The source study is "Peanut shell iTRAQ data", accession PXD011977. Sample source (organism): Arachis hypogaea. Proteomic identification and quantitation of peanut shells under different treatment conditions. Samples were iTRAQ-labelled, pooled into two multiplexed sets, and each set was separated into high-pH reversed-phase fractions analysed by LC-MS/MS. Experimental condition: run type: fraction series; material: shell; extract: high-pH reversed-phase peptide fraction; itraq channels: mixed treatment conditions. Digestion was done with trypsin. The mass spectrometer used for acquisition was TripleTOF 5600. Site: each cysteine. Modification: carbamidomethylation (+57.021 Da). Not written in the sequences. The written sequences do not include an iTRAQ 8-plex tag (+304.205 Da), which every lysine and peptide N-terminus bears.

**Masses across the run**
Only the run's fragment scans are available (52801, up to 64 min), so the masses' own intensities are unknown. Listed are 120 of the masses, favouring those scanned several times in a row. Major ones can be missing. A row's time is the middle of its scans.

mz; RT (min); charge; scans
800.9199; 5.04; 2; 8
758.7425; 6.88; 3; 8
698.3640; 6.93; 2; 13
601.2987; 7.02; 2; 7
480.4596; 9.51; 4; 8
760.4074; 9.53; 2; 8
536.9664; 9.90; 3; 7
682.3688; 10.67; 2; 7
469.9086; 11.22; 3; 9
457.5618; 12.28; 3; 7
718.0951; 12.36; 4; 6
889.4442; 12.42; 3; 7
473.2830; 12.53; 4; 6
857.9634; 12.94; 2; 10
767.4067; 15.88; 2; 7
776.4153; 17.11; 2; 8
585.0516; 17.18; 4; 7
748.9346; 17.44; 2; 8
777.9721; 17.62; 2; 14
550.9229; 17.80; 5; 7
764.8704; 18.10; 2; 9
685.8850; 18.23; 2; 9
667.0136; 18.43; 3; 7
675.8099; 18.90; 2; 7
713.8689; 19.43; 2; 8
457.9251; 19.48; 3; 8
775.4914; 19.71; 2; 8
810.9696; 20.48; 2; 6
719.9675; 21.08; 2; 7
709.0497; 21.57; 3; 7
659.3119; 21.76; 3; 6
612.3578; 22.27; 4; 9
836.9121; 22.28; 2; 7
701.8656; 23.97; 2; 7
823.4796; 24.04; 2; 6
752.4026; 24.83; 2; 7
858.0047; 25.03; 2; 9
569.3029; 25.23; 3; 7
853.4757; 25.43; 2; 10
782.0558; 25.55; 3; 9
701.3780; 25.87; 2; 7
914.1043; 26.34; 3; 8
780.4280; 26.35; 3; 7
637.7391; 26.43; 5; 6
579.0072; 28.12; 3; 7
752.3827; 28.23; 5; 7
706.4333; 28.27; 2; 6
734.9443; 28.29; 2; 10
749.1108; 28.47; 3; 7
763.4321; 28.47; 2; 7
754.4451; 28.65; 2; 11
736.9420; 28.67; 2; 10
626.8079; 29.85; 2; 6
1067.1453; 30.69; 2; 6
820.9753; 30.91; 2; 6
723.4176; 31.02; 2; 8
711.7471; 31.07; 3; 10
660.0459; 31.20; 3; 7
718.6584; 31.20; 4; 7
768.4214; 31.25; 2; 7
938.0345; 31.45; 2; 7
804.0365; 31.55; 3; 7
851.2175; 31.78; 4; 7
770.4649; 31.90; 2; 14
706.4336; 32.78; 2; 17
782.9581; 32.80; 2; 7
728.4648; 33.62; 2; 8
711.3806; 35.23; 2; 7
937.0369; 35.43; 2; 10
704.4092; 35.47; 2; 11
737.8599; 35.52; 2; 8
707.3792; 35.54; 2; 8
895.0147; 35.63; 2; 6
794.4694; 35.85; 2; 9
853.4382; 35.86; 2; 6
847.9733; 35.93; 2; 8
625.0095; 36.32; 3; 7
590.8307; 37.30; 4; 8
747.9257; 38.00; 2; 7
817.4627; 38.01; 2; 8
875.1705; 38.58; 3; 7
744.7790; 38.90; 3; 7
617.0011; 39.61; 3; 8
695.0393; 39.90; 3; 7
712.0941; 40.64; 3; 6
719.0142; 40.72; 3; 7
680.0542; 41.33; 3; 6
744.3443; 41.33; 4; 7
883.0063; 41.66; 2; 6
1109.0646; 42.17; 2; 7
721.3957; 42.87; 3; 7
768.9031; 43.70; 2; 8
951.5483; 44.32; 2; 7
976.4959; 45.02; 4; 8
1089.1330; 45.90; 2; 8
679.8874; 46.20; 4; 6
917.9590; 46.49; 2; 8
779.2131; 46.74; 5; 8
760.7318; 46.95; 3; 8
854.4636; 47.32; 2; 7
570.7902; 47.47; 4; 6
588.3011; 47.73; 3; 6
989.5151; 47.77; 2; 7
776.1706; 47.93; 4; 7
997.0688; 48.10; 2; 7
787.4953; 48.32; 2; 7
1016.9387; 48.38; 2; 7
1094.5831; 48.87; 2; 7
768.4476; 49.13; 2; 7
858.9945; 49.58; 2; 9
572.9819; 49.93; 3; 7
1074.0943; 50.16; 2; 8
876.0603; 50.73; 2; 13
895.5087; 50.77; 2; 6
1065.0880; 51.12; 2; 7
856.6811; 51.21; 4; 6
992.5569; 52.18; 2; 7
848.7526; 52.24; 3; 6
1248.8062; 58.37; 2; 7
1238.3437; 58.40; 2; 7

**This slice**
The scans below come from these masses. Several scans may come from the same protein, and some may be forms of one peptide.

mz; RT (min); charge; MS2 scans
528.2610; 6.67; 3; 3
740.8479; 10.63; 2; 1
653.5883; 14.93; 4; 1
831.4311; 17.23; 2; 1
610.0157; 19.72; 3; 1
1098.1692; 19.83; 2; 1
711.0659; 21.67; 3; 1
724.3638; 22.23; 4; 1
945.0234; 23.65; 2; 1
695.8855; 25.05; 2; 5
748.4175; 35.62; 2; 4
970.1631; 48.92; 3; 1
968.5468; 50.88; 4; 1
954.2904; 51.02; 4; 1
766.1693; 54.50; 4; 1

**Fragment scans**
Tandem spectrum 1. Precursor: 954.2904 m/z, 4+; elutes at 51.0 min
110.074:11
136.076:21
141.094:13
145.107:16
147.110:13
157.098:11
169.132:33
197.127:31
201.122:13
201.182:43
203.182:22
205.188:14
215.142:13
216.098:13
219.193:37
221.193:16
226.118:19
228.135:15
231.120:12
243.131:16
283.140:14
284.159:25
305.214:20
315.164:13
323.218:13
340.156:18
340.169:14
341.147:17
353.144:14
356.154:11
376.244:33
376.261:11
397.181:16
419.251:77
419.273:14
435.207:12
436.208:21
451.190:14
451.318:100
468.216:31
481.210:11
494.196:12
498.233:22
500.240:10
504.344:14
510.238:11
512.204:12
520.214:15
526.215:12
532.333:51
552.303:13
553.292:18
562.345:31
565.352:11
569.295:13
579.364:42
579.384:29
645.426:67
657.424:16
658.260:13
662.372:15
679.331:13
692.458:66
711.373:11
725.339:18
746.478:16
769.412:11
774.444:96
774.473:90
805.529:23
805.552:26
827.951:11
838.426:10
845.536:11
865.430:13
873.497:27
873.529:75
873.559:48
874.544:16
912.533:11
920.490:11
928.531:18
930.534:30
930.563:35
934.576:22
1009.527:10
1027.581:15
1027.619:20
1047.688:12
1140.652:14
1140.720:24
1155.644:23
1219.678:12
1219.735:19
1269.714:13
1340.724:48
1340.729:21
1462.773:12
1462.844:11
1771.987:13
ID: NILEVGPQNASQVTLSSPVLNEGDLELLQK
Estimated probability: 99%
Source protein: glutamate synthase (ferredoxin) (Ahy_A06g026891, A0A445CLY7)
What each peak is: internal GPQ (283.140), internal SPV (284.159), tag ion (305.214), internal GPQN (397.181), b_1 (419.251), y_1 (451.318), internal PQNAS (498.233), a_2 (504.344), b_2 (532.333), y_2-NH3 (562.345), y_2 (579.384), b_3 (645.426), y_3 (692.458), a_4 (746.478), b_4 (774.473), y_4 (805.552), b_5 (873.529), b_6-H2O (912.533), b_6 (930.563), y_5 (934.576), b_7 (1027.619), y_6 (1047.688), y_8 (1219.735), b_9 (1269.714), b_10 (1340.729), y_25-NH3 2+ (1462.773), y_13 (1771.987)

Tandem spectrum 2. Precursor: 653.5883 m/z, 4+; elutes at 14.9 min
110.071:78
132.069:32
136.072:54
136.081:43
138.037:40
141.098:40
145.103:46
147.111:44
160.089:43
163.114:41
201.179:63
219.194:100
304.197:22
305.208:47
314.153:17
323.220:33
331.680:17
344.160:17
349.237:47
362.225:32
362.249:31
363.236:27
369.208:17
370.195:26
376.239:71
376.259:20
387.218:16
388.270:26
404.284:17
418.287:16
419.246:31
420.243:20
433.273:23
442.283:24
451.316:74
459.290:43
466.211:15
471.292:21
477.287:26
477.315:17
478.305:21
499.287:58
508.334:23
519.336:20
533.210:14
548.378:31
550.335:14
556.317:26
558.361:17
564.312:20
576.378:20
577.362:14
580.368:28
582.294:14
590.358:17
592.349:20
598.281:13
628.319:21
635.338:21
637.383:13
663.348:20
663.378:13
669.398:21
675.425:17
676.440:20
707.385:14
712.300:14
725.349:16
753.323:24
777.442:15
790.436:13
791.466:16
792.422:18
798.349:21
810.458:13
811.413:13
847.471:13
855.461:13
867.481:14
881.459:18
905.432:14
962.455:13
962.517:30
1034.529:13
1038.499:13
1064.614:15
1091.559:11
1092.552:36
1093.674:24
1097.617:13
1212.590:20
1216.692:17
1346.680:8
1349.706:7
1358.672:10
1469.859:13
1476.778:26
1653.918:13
ID: no confident match

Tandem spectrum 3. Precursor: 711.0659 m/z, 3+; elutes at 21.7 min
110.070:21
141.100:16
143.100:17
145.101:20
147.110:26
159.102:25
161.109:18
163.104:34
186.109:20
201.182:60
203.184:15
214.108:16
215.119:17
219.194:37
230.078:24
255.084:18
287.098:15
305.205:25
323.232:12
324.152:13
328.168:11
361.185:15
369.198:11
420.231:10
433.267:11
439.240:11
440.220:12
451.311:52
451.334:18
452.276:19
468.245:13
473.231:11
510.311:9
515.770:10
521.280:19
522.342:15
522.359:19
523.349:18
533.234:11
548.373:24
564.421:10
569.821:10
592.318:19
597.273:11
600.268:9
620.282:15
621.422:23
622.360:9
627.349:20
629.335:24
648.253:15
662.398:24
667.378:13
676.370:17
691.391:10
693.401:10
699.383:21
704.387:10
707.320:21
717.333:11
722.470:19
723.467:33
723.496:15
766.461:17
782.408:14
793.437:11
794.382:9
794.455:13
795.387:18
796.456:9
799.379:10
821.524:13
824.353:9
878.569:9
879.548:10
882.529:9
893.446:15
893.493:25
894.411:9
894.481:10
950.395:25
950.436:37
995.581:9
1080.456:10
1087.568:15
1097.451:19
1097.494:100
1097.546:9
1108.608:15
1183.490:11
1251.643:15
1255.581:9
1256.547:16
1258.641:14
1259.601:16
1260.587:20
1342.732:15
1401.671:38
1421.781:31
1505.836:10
ID: TDAMAVHGLGLVNPK
Estimated probability: 35%
Source protein: galactinol--sucrose galactosyltransferase (Ahy_A01g001246, A0A445EMH6), if the peptide is right
What each peak is: imm(H) (110.070), y_1 (451.311), b_7 2+ (515.770), b_2 (521.280), y_2 (548.373), b_3 (592.318), b_10 2+ (629.335), b_8 (1087.568)

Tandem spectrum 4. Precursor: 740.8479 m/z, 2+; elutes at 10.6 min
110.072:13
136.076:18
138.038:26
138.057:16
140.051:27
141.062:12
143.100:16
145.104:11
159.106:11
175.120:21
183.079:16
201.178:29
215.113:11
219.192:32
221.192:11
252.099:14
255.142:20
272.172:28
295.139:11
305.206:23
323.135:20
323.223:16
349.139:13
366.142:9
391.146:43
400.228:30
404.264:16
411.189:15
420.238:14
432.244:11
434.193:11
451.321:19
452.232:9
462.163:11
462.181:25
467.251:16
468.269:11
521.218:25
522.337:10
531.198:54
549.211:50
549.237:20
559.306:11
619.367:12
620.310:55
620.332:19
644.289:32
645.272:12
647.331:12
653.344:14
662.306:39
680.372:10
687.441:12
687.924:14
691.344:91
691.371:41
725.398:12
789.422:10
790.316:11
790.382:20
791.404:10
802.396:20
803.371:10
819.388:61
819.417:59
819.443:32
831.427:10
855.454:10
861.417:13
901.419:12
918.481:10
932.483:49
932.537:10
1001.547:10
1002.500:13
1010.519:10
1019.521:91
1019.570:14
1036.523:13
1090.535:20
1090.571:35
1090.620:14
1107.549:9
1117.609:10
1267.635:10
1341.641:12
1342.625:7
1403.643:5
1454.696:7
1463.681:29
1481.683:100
ID: not identified

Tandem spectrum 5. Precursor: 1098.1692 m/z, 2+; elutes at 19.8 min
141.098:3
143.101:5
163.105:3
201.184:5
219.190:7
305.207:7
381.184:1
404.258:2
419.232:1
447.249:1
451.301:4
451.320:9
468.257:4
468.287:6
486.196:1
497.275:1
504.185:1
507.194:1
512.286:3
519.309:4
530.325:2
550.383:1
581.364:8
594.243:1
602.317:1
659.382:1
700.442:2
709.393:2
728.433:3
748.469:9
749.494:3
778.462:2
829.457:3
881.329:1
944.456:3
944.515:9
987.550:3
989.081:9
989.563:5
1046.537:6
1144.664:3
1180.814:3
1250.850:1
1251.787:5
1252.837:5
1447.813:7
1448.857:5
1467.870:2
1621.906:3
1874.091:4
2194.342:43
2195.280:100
ID: YLFTDAKPTVK
Estimated probability: 90%
Source protein: Subtilisin-like protease SBT1.7 (Ahy_A01g003473, A0A445ETI5)
What each peak is: y_1 (451.320), b_1 (468.287), y_2 (550.383), b_2 (581.364), a_3 (700.442), b_3 (728.433), b_5 (944.515), y_5 (1180.814), b_7 (1447.813)

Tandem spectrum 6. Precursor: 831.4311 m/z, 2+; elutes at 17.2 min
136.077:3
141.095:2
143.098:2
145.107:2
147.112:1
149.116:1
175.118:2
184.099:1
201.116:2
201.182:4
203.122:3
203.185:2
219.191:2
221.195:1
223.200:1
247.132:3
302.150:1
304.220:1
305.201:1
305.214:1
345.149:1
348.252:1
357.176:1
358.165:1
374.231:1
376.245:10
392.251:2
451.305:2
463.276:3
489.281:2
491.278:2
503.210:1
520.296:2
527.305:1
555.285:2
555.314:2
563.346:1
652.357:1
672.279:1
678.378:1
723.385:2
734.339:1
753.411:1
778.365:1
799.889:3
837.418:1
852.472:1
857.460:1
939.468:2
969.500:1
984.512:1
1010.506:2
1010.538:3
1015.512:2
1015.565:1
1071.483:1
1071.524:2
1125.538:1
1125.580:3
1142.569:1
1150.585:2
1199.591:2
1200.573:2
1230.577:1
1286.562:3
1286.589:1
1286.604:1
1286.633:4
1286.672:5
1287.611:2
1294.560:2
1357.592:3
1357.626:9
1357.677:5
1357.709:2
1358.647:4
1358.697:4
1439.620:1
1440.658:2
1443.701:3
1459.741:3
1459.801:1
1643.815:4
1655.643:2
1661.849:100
ID: ASGASFNAYGLSGR
Estimated probability: 90%
Source protein: Protein EXORDIUM-like (Ahy_B03g062233, A0A444ZTG2)
What each peak is: imm(Y) (136.077), y_1 (175.118), y_3-NH3 (302.150), tag ion (305.214), a_1 (348.252), b_1 (376.245), b_2 (463.276), y_5 (489.281), b_3 (520.296), b_5 (678.378), y_7 (723.385), y_8 (837.418), b_7 (939.468), b_8 (1010.506), y_10 (1071.524), y_11-NH3 (1125.538), y_11 (1142.569), y_12 (1199.591), y_13 (1286.604), prec (1661.849)

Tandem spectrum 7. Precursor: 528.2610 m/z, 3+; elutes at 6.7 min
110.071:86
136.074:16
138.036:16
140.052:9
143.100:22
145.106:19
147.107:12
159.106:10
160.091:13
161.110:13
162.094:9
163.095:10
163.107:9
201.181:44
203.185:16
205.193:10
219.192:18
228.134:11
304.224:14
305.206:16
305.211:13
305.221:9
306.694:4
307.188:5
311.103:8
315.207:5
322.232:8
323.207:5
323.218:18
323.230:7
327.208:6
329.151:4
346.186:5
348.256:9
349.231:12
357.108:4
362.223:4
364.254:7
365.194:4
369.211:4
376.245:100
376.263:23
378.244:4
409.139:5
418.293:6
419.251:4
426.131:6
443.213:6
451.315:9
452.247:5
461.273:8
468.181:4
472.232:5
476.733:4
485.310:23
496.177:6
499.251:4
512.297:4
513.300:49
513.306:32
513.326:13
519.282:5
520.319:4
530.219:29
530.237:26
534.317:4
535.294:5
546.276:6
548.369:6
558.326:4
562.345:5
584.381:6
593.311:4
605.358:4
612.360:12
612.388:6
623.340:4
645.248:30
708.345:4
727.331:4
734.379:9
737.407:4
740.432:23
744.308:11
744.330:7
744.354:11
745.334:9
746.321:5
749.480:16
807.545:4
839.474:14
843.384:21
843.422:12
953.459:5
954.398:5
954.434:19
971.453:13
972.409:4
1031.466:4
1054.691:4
ID: none found

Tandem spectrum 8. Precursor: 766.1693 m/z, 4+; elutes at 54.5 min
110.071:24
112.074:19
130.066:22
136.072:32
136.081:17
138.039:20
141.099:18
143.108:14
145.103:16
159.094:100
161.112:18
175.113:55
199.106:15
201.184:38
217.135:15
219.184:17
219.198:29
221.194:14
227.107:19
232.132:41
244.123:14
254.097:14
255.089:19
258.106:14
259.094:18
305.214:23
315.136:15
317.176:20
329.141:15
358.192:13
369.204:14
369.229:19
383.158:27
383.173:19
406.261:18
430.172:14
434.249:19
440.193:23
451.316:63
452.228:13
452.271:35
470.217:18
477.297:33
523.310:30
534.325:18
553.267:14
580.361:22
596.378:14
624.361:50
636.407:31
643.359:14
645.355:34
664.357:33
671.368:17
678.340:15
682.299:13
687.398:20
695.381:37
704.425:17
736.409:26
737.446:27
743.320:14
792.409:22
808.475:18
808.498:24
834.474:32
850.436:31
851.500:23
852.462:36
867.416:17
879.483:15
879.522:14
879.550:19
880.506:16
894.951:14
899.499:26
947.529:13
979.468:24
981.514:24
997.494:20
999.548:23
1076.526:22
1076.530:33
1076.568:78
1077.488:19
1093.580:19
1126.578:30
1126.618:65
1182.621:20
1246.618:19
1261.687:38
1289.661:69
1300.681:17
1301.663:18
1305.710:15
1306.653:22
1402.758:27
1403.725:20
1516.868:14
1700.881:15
ID: TQHLDLNYLLSNVGLPEWSSTTIR
Estimated probability: 99%
Source protein: glutamate synthase (ferredoxin) (Ahy_A06g026891, A0A445CLY7)
What each peak is: imm(H) (110.071), imm(Y) (136.072), imm(W) (159.094), b_1 (406.261), b_2 (534.325), b_8 2+ (645.355), y_6 (664.357), b_3 (671.368), y_7 (850.436), b_5 (899.499), y_8 (979.468), y_9 (1076.530), b_7 (1126.618), y_11 (1246.618), b_8 (1289.661), b_9 (1402.758)

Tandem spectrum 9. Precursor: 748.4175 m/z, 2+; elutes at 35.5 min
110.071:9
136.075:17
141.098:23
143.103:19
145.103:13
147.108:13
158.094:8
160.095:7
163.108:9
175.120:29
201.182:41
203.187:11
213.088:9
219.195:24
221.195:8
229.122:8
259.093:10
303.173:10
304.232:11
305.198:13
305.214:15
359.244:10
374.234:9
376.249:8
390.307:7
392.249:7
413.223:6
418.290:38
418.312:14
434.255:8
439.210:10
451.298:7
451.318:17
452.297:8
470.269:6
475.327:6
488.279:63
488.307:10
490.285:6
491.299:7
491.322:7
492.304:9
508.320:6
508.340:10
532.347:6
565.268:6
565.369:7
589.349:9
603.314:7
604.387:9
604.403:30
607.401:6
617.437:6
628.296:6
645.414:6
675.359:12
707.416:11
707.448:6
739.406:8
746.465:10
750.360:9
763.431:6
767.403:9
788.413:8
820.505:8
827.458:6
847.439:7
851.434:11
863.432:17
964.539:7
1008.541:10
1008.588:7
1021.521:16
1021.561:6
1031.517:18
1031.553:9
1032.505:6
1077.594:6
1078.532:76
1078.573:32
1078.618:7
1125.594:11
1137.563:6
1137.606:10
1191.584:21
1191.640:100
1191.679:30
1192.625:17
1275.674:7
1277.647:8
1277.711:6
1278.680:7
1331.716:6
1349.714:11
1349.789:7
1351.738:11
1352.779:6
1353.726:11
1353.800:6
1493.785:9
ID: IGGLTFDELAR
Estimated probability: 99%
Source protein: glutamate synthase (ferredoxin) (Ahy_A06g026891, A0A445CLY7)
What each peak is: y_1-NH3 (158.094), y_1 (175.120), tag ion (305.214), y_3 (359.244), a_1 (390.307), b_1 (418.290), y_4-H2O (470.269), b_2 (475.327), y_4 (488.279), b_3 (532.347), y_5 (603.314), b_4 (645.414), prec-H2O 2+ (739.406), b_5 (746.465), y_7 (851.434), y_9 (1021.521), y_10 (1078.573), b_8 (1137.606)

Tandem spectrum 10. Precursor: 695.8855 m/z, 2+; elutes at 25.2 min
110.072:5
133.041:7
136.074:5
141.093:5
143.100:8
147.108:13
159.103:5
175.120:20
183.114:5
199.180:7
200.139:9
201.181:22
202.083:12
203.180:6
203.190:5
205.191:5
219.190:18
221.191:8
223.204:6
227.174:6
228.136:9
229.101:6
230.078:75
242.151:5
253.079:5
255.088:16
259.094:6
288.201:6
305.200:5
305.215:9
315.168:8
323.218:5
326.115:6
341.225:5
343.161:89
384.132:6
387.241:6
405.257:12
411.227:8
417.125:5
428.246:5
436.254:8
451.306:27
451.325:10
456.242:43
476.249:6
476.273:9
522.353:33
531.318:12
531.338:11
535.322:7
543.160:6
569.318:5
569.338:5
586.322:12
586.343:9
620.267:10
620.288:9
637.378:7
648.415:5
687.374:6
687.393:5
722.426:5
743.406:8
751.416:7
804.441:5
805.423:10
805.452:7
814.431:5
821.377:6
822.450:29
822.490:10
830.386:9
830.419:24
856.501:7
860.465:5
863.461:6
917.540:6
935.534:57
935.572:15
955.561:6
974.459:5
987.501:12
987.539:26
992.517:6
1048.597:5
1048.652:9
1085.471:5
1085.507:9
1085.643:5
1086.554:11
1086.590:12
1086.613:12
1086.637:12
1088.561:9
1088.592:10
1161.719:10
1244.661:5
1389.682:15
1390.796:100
ID: MVLPDGSVLR
Estimated probability: 90%
Source protein: galactinol--sucrose galactosyltransferase (Ahy_A01g001246, A0A445EMH6)
What each peak is: y_1 (175.120), y_2 (288.201), tag ion (305.215), y_6-NH3 2+ (315.168), b_1 (436.254), y_5 (531.318), b_2 (535.322), b_3 (648.415), prec-NH3 2+ (687.393), y_7 (743.406), y_8 (856.501), y_9 (955.561)

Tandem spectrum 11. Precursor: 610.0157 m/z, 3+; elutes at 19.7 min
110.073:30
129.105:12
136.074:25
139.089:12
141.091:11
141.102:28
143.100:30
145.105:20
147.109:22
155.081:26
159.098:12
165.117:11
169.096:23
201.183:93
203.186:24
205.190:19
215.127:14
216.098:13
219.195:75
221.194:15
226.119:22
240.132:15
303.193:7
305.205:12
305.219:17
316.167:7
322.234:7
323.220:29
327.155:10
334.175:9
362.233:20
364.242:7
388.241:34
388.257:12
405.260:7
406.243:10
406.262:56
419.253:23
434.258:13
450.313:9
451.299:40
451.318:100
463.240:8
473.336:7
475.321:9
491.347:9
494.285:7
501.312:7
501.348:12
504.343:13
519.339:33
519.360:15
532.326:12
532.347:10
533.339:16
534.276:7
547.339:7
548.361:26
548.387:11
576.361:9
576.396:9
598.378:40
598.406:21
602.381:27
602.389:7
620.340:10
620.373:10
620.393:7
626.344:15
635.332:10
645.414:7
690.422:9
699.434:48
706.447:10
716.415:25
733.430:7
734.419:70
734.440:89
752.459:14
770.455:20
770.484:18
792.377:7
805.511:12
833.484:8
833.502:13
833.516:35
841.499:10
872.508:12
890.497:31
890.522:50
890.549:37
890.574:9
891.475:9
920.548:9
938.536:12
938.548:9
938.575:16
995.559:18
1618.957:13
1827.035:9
ID: TLTNVGPAATFK
Estimated probability: 99%
Source protein: Subtilisin-like protease SBT1.7 (Ahy_A01g003473, A0A445ETI5)
What each peak is: internal GPA (226.119), internal PAA (240.132), b_1 (406.262), y_1 (451.318), a_2 (491.347), b_2 (519.339), y_2 (598.378), b_3-H2O (602.381), b_3 (620.393), y_3 (699.434), b_4-H2O (716.415), b_4 (734.440), y_4-H2O (752.459), y_4 (770.484), a_5 (805.511), b_5 (833.502), y_5 (841.499), b_6-H2O (872.508), b_6 (890.522), y_6-H2O (920.548), y_6 (938.548)

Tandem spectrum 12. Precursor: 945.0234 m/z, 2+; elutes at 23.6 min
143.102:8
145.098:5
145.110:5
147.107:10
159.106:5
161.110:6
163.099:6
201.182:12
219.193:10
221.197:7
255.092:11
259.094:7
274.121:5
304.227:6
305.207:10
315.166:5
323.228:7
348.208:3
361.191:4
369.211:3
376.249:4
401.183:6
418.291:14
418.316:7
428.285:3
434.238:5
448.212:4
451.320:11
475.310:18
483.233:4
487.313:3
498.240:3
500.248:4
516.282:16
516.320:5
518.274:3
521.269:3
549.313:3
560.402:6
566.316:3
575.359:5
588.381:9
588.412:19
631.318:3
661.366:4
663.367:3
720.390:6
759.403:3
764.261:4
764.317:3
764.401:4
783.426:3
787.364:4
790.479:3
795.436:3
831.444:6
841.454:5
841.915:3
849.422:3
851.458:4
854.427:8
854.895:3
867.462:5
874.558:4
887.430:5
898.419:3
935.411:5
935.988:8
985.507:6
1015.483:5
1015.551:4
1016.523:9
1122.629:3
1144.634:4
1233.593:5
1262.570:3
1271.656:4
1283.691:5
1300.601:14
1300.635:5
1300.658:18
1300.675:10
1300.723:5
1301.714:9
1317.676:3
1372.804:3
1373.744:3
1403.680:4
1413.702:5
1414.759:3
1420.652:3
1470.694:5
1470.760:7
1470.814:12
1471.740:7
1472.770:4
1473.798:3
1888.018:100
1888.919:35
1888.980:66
ID: IGLPTSPSSLDVQNR via the M+1 peak
Estimated probability: 55%
Source protein: Rhodanese domain-containing protein (Ahy_A04g021459, A0A445DKE1), if the peptide is right
What each peak is: b_1 (418.291), b_2 (475.310), y_4 (516.282), a_3 (560.402), b_3 (588.412), y_5 (631.318), y_7 (831.444), b_9 (1144.634), y_12 (1300.658), y_14 (1470.760)

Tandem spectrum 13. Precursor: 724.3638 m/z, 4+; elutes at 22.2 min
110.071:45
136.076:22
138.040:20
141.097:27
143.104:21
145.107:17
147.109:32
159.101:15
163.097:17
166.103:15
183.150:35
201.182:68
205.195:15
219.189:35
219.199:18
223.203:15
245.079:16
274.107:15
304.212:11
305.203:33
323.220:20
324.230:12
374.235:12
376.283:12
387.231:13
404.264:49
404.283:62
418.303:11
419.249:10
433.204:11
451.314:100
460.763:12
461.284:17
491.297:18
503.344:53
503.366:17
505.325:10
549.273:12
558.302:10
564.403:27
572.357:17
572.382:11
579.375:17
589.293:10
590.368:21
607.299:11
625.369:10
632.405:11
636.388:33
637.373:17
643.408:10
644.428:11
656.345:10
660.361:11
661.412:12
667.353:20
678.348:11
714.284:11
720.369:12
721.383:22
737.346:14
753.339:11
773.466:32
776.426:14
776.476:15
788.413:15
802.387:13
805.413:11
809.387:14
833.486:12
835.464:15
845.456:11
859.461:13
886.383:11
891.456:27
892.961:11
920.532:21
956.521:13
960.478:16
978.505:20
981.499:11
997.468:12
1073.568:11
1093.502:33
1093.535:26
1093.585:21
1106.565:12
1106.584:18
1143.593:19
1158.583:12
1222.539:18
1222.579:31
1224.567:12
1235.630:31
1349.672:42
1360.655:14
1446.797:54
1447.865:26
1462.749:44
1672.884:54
ID: VVSADDSDEPLLNEGEFHGQK
Estimated probability: 99%
Source protein: UDP-N-acetylmuramoyl-L-alanyl-D-glutamate--2,6-diaminopimelate ligase MurE homolog, chloroplastic (Ahy_B03g064146, A0A444ZYY2)
What each peak is: imm(H) (110.071), a_1 (376.283), y_4 2+ (387.231), b_1 (404.283), y_1 (451.314), y_5 2+ (460.763), b_2 (503.344), y_12 3+ (558.302), b_3-H2O (572.382), y_2 (579.375), y_3 (636.388), b_4-H2O (643.408), b_4 (661.412), y_4 (773.466), y_11 2+ (788.413), b_6 (891.456), y_13-NH3 2+ (892.961), y_5 (920.532), b_7-H2O (960.478), b_7 (978.505), b_8 (1093.535), y_7 (1106.584), b_9 (1222.579), y_8 (1235.630), y_9 (1349.672), y_10 (1462.749), y_12 (1672.884)

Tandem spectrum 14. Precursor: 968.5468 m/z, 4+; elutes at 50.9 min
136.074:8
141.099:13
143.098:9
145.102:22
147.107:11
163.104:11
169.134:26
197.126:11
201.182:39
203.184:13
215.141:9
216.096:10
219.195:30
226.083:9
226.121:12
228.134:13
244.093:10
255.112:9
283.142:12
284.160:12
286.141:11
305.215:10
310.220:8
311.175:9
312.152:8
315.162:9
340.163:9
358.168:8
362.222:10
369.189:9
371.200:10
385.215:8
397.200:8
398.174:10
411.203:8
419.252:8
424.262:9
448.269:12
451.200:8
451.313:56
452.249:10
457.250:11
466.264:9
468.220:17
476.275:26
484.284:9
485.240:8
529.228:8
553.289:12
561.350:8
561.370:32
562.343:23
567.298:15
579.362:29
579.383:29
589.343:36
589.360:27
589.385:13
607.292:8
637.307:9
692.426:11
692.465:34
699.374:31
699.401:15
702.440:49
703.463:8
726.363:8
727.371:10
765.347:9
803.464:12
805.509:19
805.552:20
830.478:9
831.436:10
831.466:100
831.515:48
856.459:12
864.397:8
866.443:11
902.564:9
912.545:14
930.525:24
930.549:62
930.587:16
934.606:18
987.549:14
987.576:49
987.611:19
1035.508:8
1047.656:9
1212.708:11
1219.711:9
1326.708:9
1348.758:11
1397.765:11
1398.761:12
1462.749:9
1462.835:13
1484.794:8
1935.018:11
Compared with scan 1, the neutral mass is about 57.03 Da heavier. The peaks in common include scan 1's y_1, y_2, y_3, y_4 and y_8. Shifted by that mass: that scan's b_1 to 476.275 (b_2 here), b_2 to 589.360 (b_3 here), b_3 to 702.440 (b_4 here), b_5 to 930.549 (b_6 here), b_6 to 987.576 (b_7 here).
ID: GNILEVGPQNASQVTLSSPVLNEGDLELLQK
Estimated probability: 99%
Source protein: glutamate synthase (ferredoxin) (Ahy_A06g026891, A0A445CLY7)
What each peak is: internal GPQ (283.142), internal SPV (284.160), internal EVG (286.141), internal PQN (340.163), y_1 (451.313), b_2 (476.275), a_3 (561.370), y_2-NH3 (562.343), y_2 (579.383), b_3 (589.360), y_3 (692.465), b_4 (702.440), y_4 (805.552), a_6 (902.564), b_6-H2O (912.545), b_6 (930.549), y_5 (934.606), b_7 (987.576), y_6 (1047.656), b_9 (1212.708), y_8 (1219.711), b_10 (1326.708), y_9 (1348.758), b_11 (1397.765), b_11 isotope (1398.761), b_12 (1484.794)

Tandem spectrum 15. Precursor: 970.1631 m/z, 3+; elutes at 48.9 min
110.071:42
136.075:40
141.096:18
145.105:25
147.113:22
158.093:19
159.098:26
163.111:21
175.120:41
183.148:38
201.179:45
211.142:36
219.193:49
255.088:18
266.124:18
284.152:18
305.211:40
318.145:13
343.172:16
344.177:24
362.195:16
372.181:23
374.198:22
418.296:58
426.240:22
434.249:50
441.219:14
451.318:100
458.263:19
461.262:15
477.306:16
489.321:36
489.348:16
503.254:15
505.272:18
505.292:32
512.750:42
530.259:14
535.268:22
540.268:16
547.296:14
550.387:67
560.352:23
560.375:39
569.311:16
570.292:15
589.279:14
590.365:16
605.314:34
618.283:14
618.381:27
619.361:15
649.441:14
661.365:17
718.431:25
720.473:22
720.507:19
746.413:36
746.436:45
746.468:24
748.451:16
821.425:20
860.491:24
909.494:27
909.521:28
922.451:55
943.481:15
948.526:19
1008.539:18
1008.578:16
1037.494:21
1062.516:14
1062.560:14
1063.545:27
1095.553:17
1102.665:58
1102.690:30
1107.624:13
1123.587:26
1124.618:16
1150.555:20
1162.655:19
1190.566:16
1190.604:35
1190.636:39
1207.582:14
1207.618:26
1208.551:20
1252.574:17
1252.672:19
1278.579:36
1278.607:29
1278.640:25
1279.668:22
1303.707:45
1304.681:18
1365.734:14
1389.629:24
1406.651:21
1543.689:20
ID: EALQYVDELHQAGIDTSEFPWR
Estimated probability: 99%
Source protein: UDP-N-acetylmuramoyl-L-alanyl-D-glutamate--2,6-diaminopimelate ligase MurE homolog, chloroplastic (Ahy_B03g064146, A0A444ZYY2)
What each peak is: imm(H) (110.071), imm(Y) (136.075), y_1-NH3 (158.093), y_1 (175.120), tag ion (305.211), y_2-NH3 (344.177), b_1 (434.249), y_3-NH3 (441.219), a_2 (477.306), b_2 (505.292), y_4 (605.314), b_3 (618.381), b_4 (746.436), b_5 (909.494), y_7 (922.451), b_6 (1008.578), b_7 (1123.587), y_9 (1150.555), y_10-NH3 (1190.566), y_10 (1207.582), y_11 (1278.607), b_9 (1365.734), y_12-NH3 (1389.629), y_12 (1406.651)
Likely co-fragmented peptide: IAAWNSDQLPIYEPGLDAVVK (3+, m/z 969.88): y_1 (451.318), y_2 (550.387), b_3 (560.375), b_5 (860.491), b_7 (1062.560), b_8 (1190.604)

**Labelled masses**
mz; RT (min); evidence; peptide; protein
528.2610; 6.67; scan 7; unlabelled; -
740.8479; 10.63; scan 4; unlabelled; -
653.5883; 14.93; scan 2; unlabelled; -
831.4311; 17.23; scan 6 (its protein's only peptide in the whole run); ASGASFNAYGLSGR; Protein EXORDIUM-like (A0A444ZTG2) (rests on one peptide)
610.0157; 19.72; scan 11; TLTNVGPAATFK; Subtilisin-like protease SBT1.7 (A0A445ETI5)
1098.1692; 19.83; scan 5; YLFTDAKPTVK; Subtilisin-like protease SBT1.7 (A0A445ETI5)
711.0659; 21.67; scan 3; TDAMAVHGLGLVNPK (only a guess); galactinol--sucrose galactosyltransferase (A0A445EMH6), if the peptide is right
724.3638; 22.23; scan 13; VVSADDSDEPLLNEGEFHGQK; UDP-N-acetylmuramoyl-L-alanyl-D-glutamate--2,6-diaminopimelate ligase MurE homolog, chloroplastic (A0A444ZYY2)
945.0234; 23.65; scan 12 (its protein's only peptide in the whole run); IGLPTSPSSLDVQNR via the M+1 peak (uncertain); Rhodanese domain-containing protein (A0A445DKE1), if the peptide is right (rests on one peptide)
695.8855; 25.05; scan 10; MVLPDGSVLR; galactinol--sucrose galactosyltransferase (A0A445EMH6)
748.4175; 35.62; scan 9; IGGLTFDELAR; glutamate synthase (ferredoxin) (A0A445CLY7)
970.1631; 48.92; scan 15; EALQYVDELHQAGIDTSEFPWR; UDP-N-acetylmuramoyl-L-alanyl-D-glutamate--2,6-diaminopimelate ligase MurE homolog, chloroplastic (A0A444ZYY2)
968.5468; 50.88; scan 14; GNILEVGPQNASQVTLSSPVLNEGDLELLQK; glutamate synthase (ferredoxin) (A0A445CLY7)
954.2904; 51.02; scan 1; NILEVGPQNASQVTLSSPVLNEGDLELLQK; glutamate synthase (ferredoxin) (A0A445CLY7)
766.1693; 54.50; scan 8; TQHLDLNYLLSNVGLPEWSSTTIR; glutamate synthase (ferredoxin) (A0A445CLY7)

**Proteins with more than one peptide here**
- Scans 1, 8, 9 and 14: 4 peptides of glutamate synthase (ferredoxin) (Ahy_A06g026891, A0A445CLY7). These scans cover residues 638-668, 866-876 and 1316-1339 of its 1627 residues.
- Scans 5 and 11: 2 peptides of Subtilisin-like protease SBT1.7 (Ahy_A01g003473, A0A445ETI5). These scans cover residues 459-469 and 678-689 of its 755 residues.
- Scans 13 and 15: 2 peptides of UDP-N-acetylmuramoyl-L-alanyl-D-glutamate--2,6-diaminopimelate ligase MurE homolog, chloroplastic (Ahy_B03g064146, A0A444ZYY2). These scans cover residues 193-213 and 744-765 of its 785 residues.